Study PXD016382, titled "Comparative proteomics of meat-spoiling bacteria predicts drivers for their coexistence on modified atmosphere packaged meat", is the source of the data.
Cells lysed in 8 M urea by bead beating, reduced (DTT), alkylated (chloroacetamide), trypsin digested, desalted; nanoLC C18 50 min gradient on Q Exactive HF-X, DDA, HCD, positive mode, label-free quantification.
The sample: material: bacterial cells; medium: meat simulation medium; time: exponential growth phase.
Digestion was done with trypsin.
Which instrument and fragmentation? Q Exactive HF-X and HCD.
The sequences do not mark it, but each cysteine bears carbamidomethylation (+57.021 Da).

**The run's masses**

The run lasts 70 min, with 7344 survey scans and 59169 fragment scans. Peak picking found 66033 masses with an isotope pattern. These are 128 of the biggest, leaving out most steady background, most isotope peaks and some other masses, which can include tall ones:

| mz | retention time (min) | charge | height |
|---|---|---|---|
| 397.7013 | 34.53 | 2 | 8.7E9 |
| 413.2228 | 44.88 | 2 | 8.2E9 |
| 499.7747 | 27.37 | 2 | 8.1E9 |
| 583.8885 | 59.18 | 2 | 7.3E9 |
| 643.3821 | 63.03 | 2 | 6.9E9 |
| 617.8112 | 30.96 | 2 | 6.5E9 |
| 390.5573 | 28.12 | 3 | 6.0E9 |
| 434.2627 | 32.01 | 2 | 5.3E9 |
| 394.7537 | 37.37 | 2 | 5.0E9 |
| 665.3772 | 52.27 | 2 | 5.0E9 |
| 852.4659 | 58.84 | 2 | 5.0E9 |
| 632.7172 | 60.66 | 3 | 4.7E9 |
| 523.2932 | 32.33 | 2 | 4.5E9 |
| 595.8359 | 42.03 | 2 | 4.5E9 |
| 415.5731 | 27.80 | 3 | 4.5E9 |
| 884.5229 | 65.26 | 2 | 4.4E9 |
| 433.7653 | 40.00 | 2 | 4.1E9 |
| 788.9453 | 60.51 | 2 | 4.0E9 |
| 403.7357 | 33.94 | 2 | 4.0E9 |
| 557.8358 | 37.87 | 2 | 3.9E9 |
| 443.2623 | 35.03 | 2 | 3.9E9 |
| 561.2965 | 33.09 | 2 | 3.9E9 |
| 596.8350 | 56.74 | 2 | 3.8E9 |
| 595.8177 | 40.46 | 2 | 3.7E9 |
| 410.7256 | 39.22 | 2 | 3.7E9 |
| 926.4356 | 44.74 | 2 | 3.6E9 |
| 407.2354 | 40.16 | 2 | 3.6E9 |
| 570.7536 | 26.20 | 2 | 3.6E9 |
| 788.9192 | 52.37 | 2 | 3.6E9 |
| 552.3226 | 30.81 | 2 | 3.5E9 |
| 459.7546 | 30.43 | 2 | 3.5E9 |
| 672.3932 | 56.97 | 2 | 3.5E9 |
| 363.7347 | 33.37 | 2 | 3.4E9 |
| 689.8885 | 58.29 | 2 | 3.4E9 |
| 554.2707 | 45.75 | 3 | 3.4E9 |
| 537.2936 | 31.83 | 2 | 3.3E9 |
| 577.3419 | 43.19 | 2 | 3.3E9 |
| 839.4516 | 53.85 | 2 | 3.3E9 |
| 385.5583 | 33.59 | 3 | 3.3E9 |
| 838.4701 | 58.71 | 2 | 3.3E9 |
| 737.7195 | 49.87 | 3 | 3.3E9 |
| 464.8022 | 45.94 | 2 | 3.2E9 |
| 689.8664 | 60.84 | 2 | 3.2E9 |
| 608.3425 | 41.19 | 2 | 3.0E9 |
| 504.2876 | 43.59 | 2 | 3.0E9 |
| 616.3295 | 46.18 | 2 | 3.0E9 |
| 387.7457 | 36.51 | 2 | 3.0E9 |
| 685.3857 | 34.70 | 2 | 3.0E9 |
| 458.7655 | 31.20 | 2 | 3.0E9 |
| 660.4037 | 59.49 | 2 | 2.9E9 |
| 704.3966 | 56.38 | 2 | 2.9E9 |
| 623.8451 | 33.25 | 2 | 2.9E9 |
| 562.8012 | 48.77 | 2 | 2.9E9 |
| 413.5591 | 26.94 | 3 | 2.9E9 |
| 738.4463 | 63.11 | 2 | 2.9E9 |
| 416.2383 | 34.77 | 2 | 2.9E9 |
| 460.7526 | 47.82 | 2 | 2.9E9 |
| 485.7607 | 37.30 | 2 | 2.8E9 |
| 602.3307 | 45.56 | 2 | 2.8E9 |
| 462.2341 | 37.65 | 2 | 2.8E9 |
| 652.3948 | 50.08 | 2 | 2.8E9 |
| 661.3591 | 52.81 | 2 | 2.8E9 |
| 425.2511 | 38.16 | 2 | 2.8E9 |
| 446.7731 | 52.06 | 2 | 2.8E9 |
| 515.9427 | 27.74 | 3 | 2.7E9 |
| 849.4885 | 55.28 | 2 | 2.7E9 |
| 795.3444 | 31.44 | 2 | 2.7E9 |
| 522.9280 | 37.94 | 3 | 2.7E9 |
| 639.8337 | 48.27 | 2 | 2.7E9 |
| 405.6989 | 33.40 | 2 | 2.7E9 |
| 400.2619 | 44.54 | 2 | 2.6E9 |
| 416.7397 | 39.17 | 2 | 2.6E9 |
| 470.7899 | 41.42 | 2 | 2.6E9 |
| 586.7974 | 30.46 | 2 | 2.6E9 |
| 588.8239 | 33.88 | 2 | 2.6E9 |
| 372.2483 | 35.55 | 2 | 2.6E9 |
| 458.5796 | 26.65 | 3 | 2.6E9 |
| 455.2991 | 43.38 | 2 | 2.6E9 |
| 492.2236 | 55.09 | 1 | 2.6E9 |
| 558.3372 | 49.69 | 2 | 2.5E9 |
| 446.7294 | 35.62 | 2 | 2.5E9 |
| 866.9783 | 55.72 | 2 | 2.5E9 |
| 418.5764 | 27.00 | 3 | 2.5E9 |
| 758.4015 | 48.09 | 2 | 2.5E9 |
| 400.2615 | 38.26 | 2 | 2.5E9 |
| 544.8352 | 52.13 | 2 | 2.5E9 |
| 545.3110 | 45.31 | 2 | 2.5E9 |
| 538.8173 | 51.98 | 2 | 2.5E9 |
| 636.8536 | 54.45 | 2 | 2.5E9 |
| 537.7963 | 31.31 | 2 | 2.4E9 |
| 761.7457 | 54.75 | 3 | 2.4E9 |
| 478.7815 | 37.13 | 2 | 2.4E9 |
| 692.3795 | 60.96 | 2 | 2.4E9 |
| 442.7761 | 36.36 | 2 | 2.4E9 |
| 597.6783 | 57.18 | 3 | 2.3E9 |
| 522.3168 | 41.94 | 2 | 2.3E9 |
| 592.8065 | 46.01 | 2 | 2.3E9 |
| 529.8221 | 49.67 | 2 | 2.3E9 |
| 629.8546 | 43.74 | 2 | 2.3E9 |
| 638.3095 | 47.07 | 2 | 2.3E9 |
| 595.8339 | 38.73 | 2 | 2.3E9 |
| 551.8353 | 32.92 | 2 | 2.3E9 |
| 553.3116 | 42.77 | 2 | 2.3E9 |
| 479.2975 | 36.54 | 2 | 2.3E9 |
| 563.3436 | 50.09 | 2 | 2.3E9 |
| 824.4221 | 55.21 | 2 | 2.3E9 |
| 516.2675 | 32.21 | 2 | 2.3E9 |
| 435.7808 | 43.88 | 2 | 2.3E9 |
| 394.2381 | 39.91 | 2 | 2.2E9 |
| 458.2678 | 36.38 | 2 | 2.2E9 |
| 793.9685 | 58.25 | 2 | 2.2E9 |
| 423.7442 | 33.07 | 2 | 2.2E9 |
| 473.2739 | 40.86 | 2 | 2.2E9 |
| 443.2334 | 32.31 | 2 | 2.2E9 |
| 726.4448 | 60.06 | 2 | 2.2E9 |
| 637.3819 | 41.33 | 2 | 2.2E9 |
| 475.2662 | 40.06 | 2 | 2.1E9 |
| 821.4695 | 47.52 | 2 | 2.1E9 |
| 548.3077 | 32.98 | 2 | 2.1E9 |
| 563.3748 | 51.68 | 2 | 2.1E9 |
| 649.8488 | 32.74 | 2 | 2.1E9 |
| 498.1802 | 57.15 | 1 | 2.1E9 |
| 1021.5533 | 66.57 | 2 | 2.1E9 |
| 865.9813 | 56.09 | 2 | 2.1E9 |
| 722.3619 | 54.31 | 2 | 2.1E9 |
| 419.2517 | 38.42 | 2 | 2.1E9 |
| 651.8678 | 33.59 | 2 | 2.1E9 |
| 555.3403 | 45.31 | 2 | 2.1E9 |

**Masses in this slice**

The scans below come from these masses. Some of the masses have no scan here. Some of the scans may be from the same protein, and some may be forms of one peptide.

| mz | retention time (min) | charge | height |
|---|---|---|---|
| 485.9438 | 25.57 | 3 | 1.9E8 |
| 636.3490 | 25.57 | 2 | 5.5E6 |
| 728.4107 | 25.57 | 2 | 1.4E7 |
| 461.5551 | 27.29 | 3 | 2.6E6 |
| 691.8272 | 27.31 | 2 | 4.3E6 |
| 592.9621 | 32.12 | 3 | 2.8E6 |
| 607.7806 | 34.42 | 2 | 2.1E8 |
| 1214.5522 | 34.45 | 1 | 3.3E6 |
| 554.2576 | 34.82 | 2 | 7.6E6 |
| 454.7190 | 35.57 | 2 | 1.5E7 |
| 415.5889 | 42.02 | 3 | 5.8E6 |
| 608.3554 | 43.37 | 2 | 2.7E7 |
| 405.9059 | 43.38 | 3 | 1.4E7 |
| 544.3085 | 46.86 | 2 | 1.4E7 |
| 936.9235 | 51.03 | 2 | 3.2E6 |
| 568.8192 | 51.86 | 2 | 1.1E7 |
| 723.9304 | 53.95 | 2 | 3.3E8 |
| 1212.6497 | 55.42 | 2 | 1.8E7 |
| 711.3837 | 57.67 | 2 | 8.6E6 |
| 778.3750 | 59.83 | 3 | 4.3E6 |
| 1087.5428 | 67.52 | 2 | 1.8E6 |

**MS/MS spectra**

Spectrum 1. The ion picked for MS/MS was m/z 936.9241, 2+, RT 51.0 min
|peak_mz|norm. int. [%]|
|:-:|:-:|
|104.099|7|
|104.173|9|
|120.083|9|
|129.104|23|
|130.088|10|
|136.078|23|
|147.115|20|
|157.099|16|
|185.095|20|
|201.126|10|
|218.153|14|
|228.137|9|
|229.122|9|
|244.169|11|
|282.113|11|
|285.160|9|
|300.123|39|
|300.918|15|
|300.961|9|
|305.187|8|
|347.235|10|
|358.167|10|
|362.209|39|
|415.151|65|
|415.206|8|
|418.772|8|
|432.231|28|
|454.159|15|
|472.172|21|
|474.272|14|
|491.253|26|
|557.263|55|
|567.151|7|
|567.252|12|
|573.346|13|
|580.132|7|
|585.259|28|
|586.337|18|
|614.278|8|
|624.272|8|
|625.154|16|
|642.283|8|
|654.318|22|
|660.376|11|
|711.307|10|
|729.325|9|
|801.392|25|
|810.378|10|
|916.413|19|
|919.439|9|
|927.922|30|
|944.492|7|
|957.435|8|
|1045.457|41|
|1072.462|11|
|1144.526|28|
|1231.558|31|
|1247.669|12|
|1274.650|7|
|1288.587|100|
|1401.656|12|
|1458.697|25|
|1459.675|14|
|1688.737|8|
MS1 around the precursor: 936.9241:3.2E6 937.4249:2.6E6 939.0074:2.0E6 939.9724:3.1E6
Fragment ions: 147.115 y1 +K; 218.153 y2 +A; 305.187 y3 +S; 362.209 y4 +G; 491.253 y5 +E; 654.318 y6 +Y; 801.392 y7 +F; 916.413 y8 +D; 1045.457 y9 +E; 1144.526 y10 +V; 1231.558 y11 +S; 1288.587 y12 +G; 1458.697 y14 +GL; 1688.737 y16 +DD; 185.095 b2 +PS; 300.123 b3 +D; 415.151 b4 +D; 472.172 b5 +G; 585.259 b6 +L; 642.283 b7 +G; 957.435 b10 +SVE; 1072.462 b11 +D; 129.104 y1-H2O; 130.088 y1-NH3; 201.126 y2-NH3; 282.113 b3-H2O; 454.159 b5-H2O; 567.252 b6-H2O; 624.272 b7-H2O; 711.307 b8-H2O; 810.378 b9-H2O; 157.099 a2; 557.263 a6; 927.922 parent-H2O^2; 228.137 int(GLG); 229.122 int(VE); 120.083 imm. F; 136.078 imm. Y
Proposed peptide: PSDDGLGSVEDFYEGSAK
Estimated confidence: 99%

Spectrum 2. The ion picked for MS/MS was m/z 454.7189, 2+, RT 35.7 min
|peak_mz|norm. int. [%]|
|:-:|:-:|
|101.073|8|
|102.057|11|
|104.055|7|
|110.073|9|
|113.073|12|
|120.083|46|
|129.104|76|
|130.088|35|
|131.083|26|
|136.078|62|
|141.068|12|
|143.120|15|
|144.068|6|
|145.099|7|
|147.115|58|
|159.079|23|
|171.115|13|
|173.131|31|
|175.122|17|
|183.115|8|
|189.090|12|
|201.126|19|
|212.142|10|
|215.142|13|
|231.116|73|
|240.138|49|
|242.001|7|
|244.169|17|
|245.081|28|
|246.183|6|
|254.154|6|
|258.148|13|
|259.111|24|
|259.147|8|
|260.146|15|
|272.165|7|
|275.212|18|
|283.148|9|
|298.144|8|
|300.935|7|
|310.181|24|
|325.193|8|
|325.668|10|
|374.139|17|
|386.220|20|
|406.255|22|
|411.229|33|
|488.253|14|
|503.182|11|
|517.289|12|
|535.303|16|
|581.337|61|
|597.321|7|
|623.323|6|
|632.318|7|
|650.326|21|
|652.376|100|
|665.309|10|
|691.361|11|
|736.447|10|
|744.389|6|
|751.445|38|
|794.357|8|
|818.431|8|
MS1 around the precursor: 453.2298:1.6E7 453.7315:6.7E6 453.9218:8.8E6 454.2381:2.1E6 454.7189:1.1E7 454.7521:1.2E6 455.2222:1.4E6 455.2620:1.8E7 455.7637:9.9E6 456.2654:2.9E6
Fragment ions: 147.115 y1 +K; 275.212 y2 +K; 406.255 y3 +M; 535.303 y4 +E; 650.326 y5 +D; 325.668 y5^2; 259.111 b2 +(pyro)-QF; 374.139 b3 +D; 503.182 b4 +E; 129.104 y1-H2O; 130.088 y1-NH3; 517.289 y4-H2O; 259.147 y4-H2O^2; 632.318 y5-H2O; 231.116 a2; 101.073 imm. Q; 102.057 imm. E; 104.055 imm. M; 120.083 imm. F
Proposed peptide: (pyro)-QFDEMKK
Estimated confidence: 99%

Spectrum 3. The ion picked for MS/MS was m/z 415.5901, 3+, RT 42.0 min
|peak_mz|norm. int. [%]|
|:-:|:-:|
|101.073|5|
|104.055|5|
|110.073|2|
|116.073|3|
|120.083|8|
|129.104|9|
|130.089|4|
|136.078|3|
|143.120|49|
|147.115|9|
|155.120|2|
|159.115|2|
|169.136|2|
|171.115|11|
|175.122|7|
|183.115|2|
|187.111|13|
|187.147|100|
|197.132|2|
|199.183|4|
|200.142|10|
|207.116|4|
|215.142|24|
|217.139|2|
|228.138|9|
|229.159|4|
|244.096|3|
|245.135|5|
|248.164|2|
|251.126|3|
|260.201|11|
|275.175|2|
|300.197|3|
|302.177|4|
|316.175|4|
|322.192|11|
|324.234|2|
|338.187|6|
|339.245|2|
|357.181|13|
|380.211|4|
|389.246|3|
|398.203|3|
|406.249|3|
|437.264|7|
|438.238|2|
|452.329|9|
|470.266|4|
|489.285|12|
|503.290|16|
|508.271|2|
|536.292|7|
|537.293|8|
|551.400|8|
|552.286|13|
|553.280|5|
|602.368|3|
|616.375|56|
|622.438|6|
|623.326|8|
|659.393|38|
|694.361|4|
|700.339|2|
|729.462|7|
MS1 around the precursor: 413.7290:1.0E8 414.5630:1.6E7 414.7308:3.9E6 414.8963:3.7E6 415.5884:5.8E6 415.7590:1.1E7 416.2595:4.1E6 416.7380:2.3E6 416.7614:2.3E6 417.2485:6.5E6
Fragment ions: 175.122 y1 +R; 338.187 y2 +Y; 552.286 y4 +DV; 623.326 y5 +A; 694.361 y6 +A; 339.245 b3 +KPL; 452.329 b4 +L; 551.400 b5 +V; 622.438 b6 +A; 136.078 imm. Y
Proposed peptide: KPLLVAADVYR
Estimated confidence: 90%

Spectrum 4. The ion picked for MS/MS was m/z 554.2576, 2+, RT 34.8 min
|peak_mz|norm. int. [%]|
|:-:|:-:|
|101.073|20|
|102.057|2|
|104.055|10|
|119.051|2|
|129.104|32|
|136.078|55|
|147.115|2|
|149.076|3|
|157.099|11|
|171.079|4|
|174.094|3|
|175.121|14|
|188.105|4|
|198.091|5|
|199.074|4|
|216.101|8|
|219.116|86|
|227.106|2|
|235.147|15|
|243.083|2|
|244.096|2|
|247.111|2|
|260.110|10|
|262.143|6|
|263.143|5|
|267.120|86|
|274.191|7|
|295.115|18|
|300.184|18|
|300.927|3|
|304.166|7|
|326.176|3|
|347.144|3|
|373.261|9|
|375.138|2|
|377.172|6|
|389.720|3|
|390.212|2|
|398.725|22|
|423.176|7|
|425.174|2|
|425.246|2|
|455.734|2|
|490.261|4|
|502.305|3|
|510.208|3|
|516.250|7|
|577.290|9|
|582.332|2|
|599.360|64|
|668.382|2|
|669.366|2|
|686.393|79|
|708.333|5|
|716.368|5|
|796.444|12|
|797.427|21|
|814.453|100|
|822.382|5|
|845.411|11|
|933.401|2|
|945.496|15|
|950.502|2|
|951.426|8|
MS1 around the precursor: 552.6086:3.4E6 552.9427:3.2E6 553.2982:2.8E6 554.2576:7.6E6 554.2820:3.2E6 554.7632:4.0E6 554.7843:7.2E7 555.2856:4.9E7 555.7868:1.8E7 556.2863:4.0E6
Fragment ions: 147.115 y1 +K; 262.143 y2 +D; 377.172 y3 +D; 490.261 y4 +I; 577.290 y5 +S; 708.333 y6 +M; 822.382 y7 +N; 951.426 y8 +E; 157.099 b2 +GV; 129.104 a2; 102.057 imm. E; 104.055 imm. M
Proposed peptide: GVENMSIDDK
Estimated confidence: 90%
Probable co-eluting peptide: YMQSPEVVR, 2+, precursor 554.79. Ions: 175.121 y1; 274.191 y2; 295.115 b2; 373.261 y3; 423.176 b3; 502.305 y4; 510.208 b4; 599.360 y5; 686.393 y6; 814.453 y7; 945.496 y8

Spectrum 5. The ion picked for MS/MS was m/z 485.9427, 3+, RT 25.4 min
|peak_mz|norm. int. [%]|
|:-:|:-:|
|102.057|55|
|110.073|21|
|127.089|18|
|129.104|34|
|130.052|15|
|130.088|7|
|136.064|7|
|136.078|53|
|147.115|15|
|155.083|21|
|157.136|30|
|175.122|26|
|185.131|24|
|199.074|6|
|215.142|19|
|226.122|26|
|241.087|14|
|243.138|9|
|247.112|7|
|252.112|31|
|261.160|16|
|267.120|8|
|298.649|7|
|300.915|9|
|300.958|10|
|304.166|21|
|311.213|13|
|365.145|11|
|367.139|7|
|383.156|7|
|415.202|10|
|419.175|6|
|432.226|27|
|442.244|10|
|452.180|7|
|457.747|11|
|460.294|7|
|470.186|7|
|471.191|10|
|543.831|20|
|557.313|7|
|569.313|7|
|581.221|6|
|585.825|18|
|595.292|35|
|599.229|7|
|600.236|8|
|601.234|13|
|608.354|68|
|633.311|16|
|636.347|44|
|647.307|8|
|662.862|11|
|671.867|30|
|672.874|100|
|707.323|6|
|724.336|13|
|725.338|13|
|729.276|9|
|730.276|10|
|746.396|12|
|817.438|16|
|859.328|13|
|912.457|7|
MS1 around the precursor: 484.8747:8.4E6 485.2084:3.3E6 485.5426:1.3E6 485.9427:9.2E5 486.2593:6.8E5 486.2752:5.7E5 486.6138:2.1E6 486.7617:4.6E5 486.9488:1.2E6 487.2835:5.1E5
Fragment ions: 147.115 y1 +K; 261.160 y2 +N; 557.313 y10^2; 585.825 y11^2 +G; 636.347 y12^2 +T; 671.867 y13^2 +A; 185.131 b2 +IA; 129.104 y1-H2O; 130.088 y1-NH3; 662.862 y13-H2O^2; 157.136 a2; 102.057 imm. E
Proposed peptide: IATGSGRPVQEVNK
Estimated confidence: 90%
Probable co-eluting peptide: HNMSEEEYQER, 3+, precursor 484.54. Ions: 175.122 y1; 252.112 b2; 304.166 y2; 383.156 b3; 432.226 y3; 470.186 b4; 595.292 y4; 599.229 b5; 724.336 y5

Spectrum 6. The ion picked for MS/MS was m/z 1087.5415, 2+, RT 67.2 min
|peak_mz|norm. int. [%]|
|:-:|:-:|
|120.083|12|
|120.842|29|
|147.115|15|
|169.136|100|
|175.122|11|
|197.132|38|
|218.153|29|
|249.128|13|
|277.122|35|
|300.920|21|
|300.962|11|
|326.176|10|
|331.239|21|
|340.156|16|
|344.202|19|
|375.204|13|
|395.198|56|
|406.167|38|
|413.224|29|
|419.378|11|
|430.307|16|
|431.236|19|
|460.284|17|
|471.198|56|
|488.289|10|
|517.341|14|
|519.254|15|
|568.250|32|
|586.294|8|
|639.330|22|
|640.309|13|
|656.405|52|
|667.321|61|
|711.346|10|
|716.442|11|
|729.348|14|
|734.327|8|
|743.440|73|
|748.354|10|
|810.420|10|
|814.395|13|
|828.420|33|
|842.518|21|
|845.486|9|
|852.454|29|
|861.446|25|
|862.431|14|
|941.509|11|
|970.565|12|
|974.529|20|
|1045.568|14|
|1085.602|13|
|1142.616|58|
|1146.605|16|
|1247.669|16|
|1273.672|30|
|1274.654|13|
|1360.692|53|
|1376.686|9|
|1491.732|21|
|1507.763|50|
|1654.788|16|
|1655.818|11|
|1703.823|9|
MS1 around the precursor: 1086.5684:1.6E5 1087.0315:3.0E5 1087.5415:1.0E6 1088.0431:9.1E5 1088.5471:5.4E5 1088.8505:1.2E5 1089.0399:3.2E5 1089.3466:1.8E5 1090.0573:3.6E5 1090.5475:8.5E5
Fragment ions: 147.115 y1 +K; 218.153 y2 +A; 331.239 y3 +I; 460.284 y4 +E; 656.405 y6 +PV; 743.440 y7 +S; 842.518 y8 +V; 970.565 y9 +Q; 1085.602 y10 +D; 1142.616 y11 +G; 1273.672 y12 +M; 1360.692 y13 +S; 1507.763 y14 +F; 852.454 y16^2 +PV; 340.156 b3 +(pyro)-QLD; 471.198 b4 +M; 568.250 b5 +P; 667.321 b6 +V; 814.395 b7 +F; 197.132 a2; 639.330 a6; 326.176 int(PVE); 344.202 int(PVF); 431.236 int(PVFS); 120.083 imm. F
Proposed peptide: (pyro)-QLDMPVFSMGDQVSPVEIAK
Estimated confidence: 99%

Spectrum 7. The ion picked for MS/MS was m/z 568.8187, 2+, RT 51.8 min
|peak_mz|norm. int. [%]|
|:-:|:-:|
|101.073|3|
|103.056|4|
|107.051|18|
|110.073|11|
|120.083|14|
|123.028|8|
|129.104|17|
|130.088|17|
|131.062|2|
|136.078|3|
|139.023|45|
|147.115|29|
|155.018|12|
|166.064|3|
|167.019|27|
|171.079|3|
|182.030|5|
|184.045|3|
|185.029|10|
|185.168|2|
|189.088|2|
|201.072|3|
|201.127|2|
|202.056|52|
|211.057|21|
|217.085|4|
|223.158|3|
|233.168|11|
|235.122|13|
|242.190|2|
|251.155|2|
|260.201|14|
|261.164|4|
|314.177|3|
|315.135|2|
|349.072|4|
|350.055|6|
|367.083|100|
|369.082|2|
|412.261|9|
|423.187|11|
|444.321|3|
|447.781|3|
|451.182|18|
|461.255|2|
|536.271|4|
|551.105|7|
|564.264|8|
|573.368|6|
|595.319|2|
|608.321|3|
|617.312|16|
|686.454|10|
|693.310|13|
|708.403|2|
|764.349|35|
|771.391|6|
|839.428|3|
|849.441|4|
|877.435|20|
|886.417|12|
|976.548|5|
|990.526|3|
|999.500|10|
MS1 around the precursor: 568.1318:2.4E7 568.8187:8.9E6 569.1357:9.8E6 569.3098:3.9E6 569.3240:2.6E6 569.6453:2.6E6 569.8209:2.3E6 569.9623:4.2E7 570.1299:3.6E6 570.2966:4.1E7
Fragment ions: 147.115 y1 +K; 260.201 y2 +I; 444.321 y4 +AI; 573.368 y5 +E; 686.454 y6 +I; 412.261 y7^2 +H; 447.781 y8^2 +A; 451.182 b4; 564.264 b5 +I; 693.310 b6 +E; 764.349 b7 +A; 877.435 b8 +I; 990.526 b9 +I; 129.104 y1-H2O; 130.088 y1-NH3; 242.190 y2-H2O; 423.187 a4; 536.271 a5; 849.441 a8; 314.177 int(IEA); 101.073 imm. Q; 110.073 imm. H
Proposed peptide: (pyro)-QMAHIEAIIK
Estimated confidence: 99%

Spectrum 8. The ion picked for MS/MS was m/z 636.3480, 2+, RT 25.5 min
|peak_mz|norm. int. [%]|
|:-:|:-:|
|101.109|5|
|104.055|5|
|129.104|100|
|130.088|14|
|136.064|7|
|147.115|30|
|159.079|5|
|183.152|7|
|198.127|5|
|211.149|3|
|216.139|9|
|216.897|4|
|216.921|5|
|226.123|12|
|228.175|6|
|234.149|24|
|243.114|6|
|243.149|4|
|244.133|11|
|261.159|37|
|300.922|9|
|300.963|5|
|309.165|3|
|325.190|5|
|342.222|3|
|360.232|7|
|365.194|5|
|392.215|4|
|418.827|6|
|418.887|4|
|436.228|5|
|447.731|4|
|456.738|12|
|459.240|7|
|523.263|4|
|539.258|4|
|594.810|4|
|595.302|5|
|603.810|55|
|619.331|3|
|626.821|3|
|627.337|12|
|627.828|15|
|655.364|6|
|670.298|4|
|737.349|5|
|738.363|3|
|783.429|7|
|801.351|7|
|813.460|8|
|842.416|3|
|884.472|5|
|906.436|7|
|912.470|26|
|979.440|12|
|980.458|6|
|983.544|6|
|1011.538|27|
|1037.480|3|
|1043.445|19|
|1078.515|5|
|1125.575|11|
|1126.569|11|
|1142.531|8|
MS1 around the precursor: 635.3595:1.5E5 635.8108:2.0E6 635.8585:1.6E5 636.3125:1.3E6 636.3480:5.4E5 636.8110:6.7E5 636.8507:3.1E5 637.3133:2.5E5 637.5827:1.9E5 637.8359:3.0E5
Fragment ions: 147.115 y1 +K; 261.159 y2 +N; 360.232 y3 +V; 813.460 y7; 159.079 b2 +TG; 459.240 b5 +SGR; 655.364 b7 +PV; 783.429 b8 +Q; 392.215 b8^2; 912.470 b9 +E; 456.738 b9^2; 1011.538 b10 +V; 1125.575 b11 +N; 129.104 y1-H2O; 130.088 y1-NH3; 243.149 y2-H2O; 244.133 y2-NH3; 342.222 y3-H2O; 447.731 b9-H2O^2; 884.472 a9; 983.544 a10; 627.337 parent-H2O^2; 627.828 parent-NH3^2; 325.190 int(PVQ); 101.109 imm. K; 1126.569 b11+i
Proposed peptide: TGSGRPVQEVNK
Estimated confidence: 99%

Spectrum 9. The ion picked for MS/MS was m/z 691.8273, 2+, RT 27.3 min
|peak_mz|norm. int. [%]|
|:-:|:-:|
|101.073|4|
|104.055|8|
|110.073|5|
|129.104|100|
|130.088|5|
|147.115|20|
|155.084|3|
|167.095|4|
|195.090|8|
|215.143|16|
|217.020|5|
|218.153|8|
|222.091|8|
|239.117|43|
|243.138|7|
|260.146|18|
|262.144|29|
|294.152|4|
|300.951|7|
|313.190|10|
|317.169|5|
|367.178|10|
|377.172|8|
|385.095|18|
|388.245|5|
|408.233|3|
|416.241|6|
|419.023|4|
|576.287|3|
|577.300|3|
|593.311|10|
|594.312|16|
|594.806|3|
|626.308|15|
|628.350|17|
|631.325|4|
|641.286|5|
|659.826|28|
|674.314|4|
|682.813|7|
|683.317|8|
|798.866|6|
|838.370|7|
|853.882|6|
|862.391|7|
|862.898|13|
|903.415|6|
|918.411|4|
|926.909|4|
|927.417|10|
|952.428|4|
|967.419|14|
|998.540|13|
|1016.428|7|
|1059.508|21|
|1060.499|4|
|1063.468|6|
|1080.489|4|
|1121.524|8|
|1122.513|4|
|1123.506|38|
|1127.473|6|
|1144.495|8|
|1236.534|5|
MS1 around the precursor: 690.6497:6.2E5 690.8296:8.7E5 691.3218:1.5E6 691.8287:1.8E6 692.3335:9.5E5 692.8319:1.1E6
Compared with scan 4, this peptide measures about 275.14 Da heavier. The peaks in common include scan 4's y1, y2 and y3.
Fragment ions: 147.115 y1 +K; 262.144 y2 +D; 377.172 y3 +D; 838.370 y7; 967.419 y8 +E; 1123.506 y10 +GV; 626.308 y11^2 +K; 260.146 b2 +MK; 317.169 b3 +G; 416.241 b4 +V; 1121.524 b10; 1236.534 b11 +D; 129.104 y1-H2O; 130.088 y1-NH3; 903.415 y8-CH4SO; 1059.508 y10-CH4SO; 388.245 a4; 659.826 parent-CH4SO^2; 682.813 parent-H2O^2; 683.317 parent-NH3^2; 104.055 imm. M
Proposed peptide: MKGVENM(ox)SIDDK
Estimated confidence: 99%

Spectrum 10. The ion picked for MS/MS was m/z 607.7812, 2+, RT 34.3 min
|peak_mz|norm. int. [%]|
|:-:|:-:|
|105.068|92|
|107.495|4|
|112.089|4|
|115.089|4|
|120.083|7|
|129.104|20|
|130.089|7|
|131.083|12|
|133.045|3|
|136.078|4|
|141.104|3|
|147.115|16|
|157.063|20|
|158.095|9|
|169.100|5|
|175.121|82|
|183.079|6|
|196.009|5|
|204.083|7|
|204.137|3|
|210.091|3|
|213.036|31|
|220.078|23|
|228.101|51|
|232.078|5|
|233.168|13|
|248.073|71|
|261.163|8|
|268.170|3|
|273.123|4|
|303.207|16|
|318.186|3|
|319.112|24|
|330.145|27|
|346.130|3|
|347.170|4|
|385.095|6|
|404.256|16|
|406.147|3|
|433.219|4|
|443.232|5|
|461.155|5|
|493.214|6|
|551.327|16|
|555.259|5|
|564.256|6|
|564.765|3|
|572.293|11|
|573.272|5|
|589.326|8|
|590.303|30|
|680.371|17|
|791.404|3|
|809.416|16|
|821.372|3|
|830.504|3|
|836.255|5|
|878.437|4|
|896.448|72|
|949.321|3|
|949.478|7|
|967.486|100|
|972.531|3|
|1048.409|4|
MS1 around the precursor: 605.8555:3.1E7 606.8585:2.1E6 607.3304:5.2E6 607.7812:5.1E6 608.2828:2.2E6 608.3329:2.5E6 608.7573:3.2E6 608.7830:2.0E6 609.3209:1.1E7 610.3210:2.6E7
Fragment ions: 147.115 y1 +K; 303.207 y3 +GV; 404.256 y4 +T; 551.327 y5 +F; 680.371 y6 +E; 809.416 y7 +E; 896.448 y8 +S; 967.486 y9 +A; 248.073 b2 +SC; 319.112 b3 +A; 406.147 b4 +S; 129.104 y1-H2O; 130.089 y1-NH3; 791.404 y7-H2O; 878.437 y8-H2O; 949.478 y9-H2O; 555.259 y10-H2O^2; 220.078 a2; 204.083 int(CA-CO); 232.078 int(CA); 346.130 int(SEE); 120.083 imm. F; 133.045 imm. C(cam)
Proposed peptide: SCASEEFTGVK
Estimated confidence: 99%

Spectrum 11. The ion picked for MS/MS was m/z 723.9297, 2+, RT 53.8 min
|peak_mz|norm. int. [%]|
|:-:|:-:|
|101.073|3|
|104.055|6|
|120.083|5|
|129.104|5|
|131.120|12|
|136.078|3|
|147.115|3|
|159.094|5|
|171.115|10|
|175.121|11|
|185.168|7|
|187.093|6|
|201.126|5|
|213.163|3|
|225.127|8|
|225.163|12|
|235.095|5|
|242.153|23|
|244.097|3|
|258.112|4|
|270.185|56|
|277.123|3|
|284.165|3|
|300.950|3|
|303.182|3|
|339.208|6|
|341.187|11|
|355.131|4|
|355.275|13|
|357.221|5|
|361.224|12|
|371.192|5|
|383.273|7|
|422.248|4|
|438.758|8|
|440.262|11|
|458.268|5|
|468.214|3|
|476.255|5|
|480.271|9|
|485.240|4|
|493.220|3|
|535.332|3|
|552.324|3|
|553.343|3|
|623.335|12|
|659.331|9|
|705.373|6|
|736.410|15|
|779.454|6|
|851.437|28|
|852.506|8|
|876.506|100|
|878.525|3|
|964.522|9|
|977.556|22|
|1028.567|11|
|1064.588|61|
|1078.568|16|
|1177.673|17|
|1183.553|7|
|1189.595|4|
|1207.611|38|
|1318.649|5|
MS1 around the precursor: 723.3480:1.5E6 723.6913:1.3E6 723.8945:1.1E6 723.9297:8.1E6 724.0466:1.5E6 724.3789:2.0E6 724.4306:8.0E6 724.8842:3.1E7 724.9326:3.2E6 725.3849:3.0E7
Fragment ions: 175.121 y1 +R; 552.324 y4 +YLT; 779.454 y7 +GVA; 876.506 y8 +P; 438.758 y8^2; 977.556 y9 +T; 1064.588 y10 +S; 1177.673 y11 +I; 171.115 b2 +LG; 270.185 b3 +V; 383.273 b4 +I; 480.271 y9-H2O^2; 553.343 b6-H2O; 355.275 a4; 185.168 int(VI-CO); 201.126 int(IS); 213.163 int(VI); 357.221 int(GVIS); 136.078 imm. Y
Proposed peptide: LGVISTPGVAYLTR
Estimated confidence: 99%
Probable co-eluting peptide: IQENIDLFDSVR, 2+, precursor 724.89. Ions: 242.153 b2; 361.224 y3; 476.255 y4; 485.240 b4; 736.410 y6; 851.437 y7; 964.522 y8; 1078.568 y9; 1207.611 y10

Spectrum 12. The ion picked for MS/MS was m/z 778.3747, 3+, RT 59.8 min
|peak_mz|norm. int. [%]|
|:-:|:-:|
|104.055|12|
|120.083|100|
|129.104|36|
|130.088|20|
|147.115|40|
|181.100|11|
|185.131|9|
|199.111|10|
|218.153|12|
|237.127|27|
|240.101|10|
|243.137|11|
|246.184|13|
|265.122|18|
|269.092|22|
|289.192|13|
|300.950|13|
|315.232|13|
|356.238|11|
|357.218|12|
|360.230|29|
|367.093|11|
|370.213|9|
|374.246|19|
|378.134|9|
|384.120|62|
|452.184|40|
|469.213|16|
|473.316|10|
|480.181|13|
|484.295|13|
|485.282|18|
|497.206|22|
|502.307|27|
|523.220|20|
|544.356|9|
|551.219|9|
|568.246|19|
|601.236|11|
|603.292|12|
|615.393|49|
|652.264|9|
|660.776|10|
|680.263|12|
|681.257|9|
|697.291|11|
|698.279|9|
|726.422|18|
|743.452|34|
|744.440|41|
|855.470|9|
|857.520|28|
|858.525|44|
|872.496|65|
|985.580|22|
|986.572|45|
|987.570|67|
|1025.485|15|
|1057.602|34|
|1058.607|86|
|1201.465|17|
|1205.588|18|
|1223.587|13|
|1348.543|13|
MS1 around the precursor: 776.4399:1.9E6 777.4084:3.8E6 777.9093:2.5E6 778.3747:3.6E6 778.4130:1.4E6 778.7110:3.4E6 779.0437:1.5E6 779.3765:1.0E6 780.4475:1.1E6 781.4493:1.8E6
Fragment ions: 147.115 y1 +K; 246.184 y2 +V; 374.246 y3 +Q; 502.307 y4 +Q; 615.393 y5 +L; 743.452 y6 +Q; 872.496 y7 +E; 985.580 y8 +L; 1201.465 b10; 601.236 b10^2; 1348.543 b11 +F; 129.104 y1-H2O; 130.088 y1-NH3; 356.238 y3-H2O; 357.218 y3-NH3; 485.282 y4-NH3; 726.422 y6-NH3; 855.470 y7-NH3; 484.295 y8-H2O^2; 370.213 int(QLQ); 378.134 int(FDD); 104.055 imm. M; 120.083 imm. F
Proposed peptide: MKDNSM(ox)TFDDFLEQLQQVK
Estimated confidence: 65%
Not ruled out: M(ox)KDNSMTFDDFLEQLQQVK (prob. 30%)

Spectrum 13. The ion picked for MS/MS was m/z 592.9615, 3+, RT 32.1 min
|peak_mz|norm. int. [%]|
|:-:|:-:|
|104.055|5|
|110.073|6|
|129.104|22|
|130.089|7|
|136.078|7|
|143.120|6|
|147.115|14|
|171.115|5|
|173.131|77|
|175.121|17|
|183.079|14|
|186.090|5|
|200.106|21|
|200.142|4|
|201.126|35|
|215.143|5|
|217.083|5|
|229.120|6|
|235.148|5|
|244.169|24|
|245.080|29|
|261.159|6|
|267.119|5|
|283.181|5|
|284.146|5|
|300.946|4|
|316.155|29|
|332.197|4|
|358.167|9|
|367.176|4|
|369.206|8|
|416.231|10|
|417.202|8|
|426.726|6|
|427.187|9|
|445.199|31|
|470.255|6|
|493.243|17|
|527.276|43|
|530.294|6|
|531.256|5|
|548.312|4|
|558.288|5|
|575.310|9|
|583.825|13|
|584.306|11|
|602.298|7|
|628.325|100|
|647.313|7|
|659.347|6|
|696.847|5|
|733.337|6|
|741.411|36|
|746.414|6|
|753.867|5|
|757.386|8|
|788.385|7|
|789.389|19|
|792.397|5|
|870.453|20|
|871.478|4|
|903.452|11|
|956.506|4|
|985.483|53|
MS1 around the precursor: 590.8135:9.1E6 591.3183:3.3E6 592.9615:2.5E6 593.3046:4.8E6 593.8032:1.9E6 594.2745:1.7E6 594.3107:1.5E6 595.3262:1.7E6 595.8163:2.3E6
Fragment ions: 147.115 y1 +K; 261.159 y2 +N; 332.197 y3 +A; 792.397 y7; 647.313 y11^2; 696.847 y12^2 +V; 753.867 y13^2 +N; 789.389 y14^2 +A; 200.106 b2 +AQ; 493.243 b9^2; 129.104 y1-H2O; 130.089 y1-NH3; 757.386 y14-CH4SO^2; 183.079 b2-NH3; 367.176 b4-H2O; 104.055 imm. M
Proposed peptide: AQANVDEEKAM(ox)ELANK
Estimated confidence: 90%

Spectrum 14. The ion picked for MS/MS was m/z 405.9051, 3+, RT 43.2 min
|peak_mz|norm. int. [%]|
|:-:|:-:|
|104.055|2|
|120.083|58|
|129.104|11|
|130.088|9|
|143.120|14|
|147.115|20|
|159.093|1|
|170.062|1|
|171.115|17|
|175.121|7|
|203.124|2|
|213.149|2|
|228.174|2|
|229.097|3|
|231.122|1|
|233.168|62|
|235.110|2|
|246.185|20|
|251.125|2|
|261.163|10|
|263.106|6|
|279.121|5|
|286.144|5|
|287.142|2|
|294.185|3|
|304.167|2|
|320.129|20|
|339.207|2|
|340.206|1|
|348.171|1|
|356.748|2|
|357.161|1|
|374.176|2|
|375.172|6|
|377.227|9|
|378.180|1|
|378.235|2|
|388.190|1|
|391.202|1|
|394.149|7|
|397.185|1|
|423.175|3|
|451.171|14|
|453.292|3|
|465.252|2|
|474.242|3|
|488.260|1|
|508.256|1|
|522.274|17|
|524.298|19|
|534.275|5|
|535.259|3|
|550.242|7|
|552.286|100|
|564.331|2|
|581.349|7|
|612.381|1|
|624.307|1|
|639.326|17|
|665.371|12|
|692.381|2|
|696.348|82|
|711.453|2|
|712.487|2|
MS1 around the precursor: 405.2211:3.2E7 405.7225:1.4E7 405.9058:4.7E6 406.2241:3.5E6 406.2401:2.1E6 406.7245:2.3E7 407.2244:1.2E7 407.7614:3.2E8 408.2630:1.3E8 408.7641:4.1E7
Fragment ions: 147.115 y1 +K; 294.185 y2 +F; 465.252 y4 +GN; 522.274 y5 +G; 692.381 y7 +GL; 340.206 b3 +KNP; 453.292 b4 +L; 581.349 b6 +AG; 129.104 y1-H2O; 130.088 y1-NH3; 391.202 y3-NH3; 339.207 b7-NH3^2; 120.083 imm. F
Proposed peptide: KNPLAGLGGNFK
Estimated confidence: 99%
Probable co-eluting peptide: LGDFMVK, 2+, precursor 405.22. Ions: 171.115 b2; 246.185 y2; 286.144 b3; 377.227 y3; 524.298 y4; 639.326 y5; 696.348 y6

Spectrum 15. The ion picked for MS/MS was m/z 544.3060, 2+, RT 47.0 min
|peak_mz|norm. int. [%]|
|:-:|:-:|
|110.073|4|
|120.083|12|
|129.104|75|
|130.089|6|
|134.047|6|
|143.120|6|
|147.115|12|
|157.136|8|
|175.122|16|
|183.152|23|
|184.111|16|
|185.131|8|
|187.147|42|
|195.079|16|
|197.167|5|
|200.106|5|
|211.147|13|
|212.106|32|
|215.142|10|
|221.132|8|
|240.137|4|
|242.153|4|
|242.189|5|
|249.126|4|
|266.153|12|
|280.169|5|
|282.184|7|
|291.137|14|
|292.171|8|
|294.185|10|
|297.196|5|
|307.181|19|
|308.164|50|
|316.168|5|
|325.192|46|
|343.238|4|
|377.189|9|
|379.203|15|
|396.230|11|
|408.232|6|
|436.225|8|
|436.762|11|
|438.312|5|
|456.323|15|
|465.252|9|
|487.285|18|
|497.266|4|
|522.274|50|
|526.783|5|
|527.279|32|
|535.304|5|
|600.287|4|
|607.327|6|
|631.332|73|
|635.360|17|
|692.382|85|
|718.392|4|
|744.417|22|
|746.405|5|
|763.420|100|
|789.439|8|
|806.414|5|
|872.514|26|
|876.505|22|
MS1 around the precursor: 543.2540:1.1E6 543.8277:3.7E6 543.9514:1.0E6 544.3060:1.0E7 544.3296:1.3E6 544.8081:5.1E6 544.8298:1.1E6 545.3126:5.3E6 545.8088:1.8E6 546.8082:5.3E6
Relative to scan 14, this peptide measures about 128.10 Da lighter. The peaks in common include scan 14's y1, y2, y4, y5 and y7. Moved by the same mass: scan 14's b3 to 212.106 (b2 here), b4 to 325.192 (b3 here).
Fragment ions: 147.115 y1 +K; 294.185 y2 +F; 408.232 y3 +N; 465.252 y4 +G; 522.274 y5 +G; 635.360 y6 +L; 692.382 y7 +G; 763.420 y8 +A; 876.505 y9 +L; 487.285 y10^2 +P; 212.106 b2 +NP; 325.192 b3 +L; 396.230 b4 +A; 129.104 y1-H2O; 130.089 y1-NH3; 195.079 b2-NH3; 307.181 b3-H2O; 308.164 b3-NH3; 379.203 b4-NH3; 436.225 b5-NH3; 184.111 a2; 297.196 a3; 535.304 parent-H2O^2; 157.136 int(LA-CO); 183.152 int(PL-CO); 185.131 int(LA); 211.147 int(PL); 242.153 int(LAG); 282.184 int(PLA); 120.083 imm. F
Proposed peptide: NPLAGLGGNFK
Estimated confidence: 99%
Probable co-eluting peptide: TIKLPLMDR, 2+, precursor 543.83. Ions: 175.122 y1; 215.142 b2; 343.238 b3; 456.323 b4; 631.332 y5; 744.417 y6; 872.514 y7

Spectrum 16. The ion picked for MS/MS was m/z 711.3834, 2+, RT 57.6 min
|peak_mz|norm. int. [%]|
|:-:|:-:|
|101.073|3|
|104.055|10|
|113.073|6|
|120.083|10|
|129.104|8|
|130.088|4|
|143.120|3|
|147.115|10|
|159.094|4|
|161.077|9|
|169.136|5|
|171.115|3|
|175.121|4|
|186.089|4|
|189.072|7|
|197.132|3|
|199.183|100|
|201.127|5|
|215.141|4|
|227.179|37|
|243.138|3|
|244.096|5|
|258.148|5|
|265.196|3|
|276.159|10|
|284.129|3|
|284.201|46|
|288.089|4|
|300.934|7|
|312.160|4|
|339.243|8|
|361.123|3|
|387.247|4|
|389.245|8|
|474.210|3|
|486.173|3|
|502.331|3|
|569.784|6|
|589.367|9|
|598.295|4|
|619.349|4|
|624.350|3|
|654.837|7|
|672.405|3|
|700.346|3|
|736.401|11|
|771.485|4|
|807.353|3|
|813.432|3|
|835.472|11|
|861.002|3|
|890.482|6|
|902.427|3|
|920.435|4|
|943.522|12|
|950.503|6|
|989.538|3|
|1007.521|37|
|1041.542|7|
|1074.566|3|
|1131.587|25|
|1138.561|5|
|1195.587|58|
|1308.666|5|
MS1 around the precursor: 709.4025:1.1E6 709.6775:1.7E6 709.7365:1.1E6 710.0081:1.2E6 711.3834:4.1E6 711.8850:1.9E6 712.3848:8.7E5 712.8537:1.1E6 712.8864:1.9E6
Fragment ions: 147.115 y1 +K; 276.159 y2 +E; 389.245 y3 +I; 502.331 y4 +L; 589.367 y5 +S; 736.401 y6 +M(ox); 835.472 y7 +V; 950.503 y8 +D; 1007.521 y9 +G; 1138.561 y10 +M; 569.784 y10^2; 1195.587 y11 +G; 598.295 y11^2; 1308.666 y12 +L; 654.837 y12^2; 227.179 b2 +IL; 284.201 b3 +G; 920.435 b9; 129.104 y1-H2O; 130.088 y1-NH3; 258.148 y2-H2O; 672.405 y6-CH4SO; 943.522 y9-CH4SO; 1074.566 y10-CH4SO; 1131.587 y11-CH4SO; 902.427 b9-H2O; 199.183 a2; 143.120 int(LG-CO); 161.077 int(GM-CO); 171.115 int(LG); 189.072 int(GM); 201.127 int(SL); 215.141 int(IE-CO); 243.138 int(IE); 361.123 int(GMGD); 104.055 imm. M
Proposed peptide: ILGMGDVM(ox)SLIEK
Estimated confidence: 99%

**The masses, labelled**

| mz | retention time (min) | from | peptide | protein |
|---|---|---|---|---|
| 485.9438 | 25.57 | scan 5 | IATGSGRPVQEVNK | ffh |
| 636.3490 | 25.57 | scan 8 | TGSGRPVQEVNK | ffh |
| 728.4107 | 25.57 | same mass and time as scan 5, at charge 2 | IATGSGRPVQEVNK | ffh |
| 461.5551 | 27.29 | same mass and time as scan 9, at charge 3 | MKGVENM(ox)SIDDK | ffh |
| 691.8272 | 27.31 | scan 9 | MKGVENM(ox)SIDDK | ffh |
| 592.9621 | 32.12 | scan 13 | AQANVDEEKAM(ox)ELANK | ffh |
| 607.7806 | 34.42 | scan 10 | SCASEEFTGVK | glmM |
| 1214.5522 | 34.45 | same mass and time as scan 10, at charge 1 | SCASEEFTGVK | glmM |
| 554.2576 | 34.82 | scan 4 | GVENMSIDDK | ffh |
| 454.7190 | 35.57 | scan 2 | (pyro)-QFDEMKK | ffh |
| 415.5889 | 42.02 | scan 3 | KPLLVAADVYR | ffh |
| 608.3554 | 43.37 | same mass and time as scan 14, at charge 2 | KNPLAGLGGNFK | ffh |
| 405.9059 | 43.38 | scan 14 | KNPLAGLGGNFK | ffh |
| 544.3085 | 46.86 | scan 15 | NPLAGLGGNFK | ffh |
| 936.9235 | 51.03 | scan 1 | PSDDGLGSVEDFYEGSAK | glmM |
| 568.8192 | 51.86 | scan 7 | (pyro)-QMAHIEAIIK | ffh |
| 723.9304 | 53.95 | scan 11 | LGVISTPGVAYLTR | glmM |
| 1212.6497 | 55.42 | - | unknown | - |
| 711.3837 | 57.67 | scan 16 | ILGMGDVM(ox)SLIEK | ffh |
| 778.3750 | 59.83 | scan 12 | MKDNSM(ox)TFDDFLEQLQQVK (site uncertain) | ffh |
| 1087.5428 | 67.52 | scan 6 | (pyro)-QLDMPVFSMGDQVSPVEIAK | ffh |

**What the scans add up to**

- Scans 1, 10 and 11: 3 peptides of Phosphoglucosamine mutase (glmM, A0A1D2JTH2). These scans cover residues 76-89, 143-160 and 167-177 of its 449 residues.
- Scans 2, 3, 4, 5, 6, 7, 8, 9, 12, 13, 14, 15 and 16: 13 peptides of Signal recognition particle protein (ffh, A0A1D2K7G6). These scans cover residues 132-142, 155-174, 295-342, 360-381, 402-415, 419-425 and 440-451 of its 454 residues.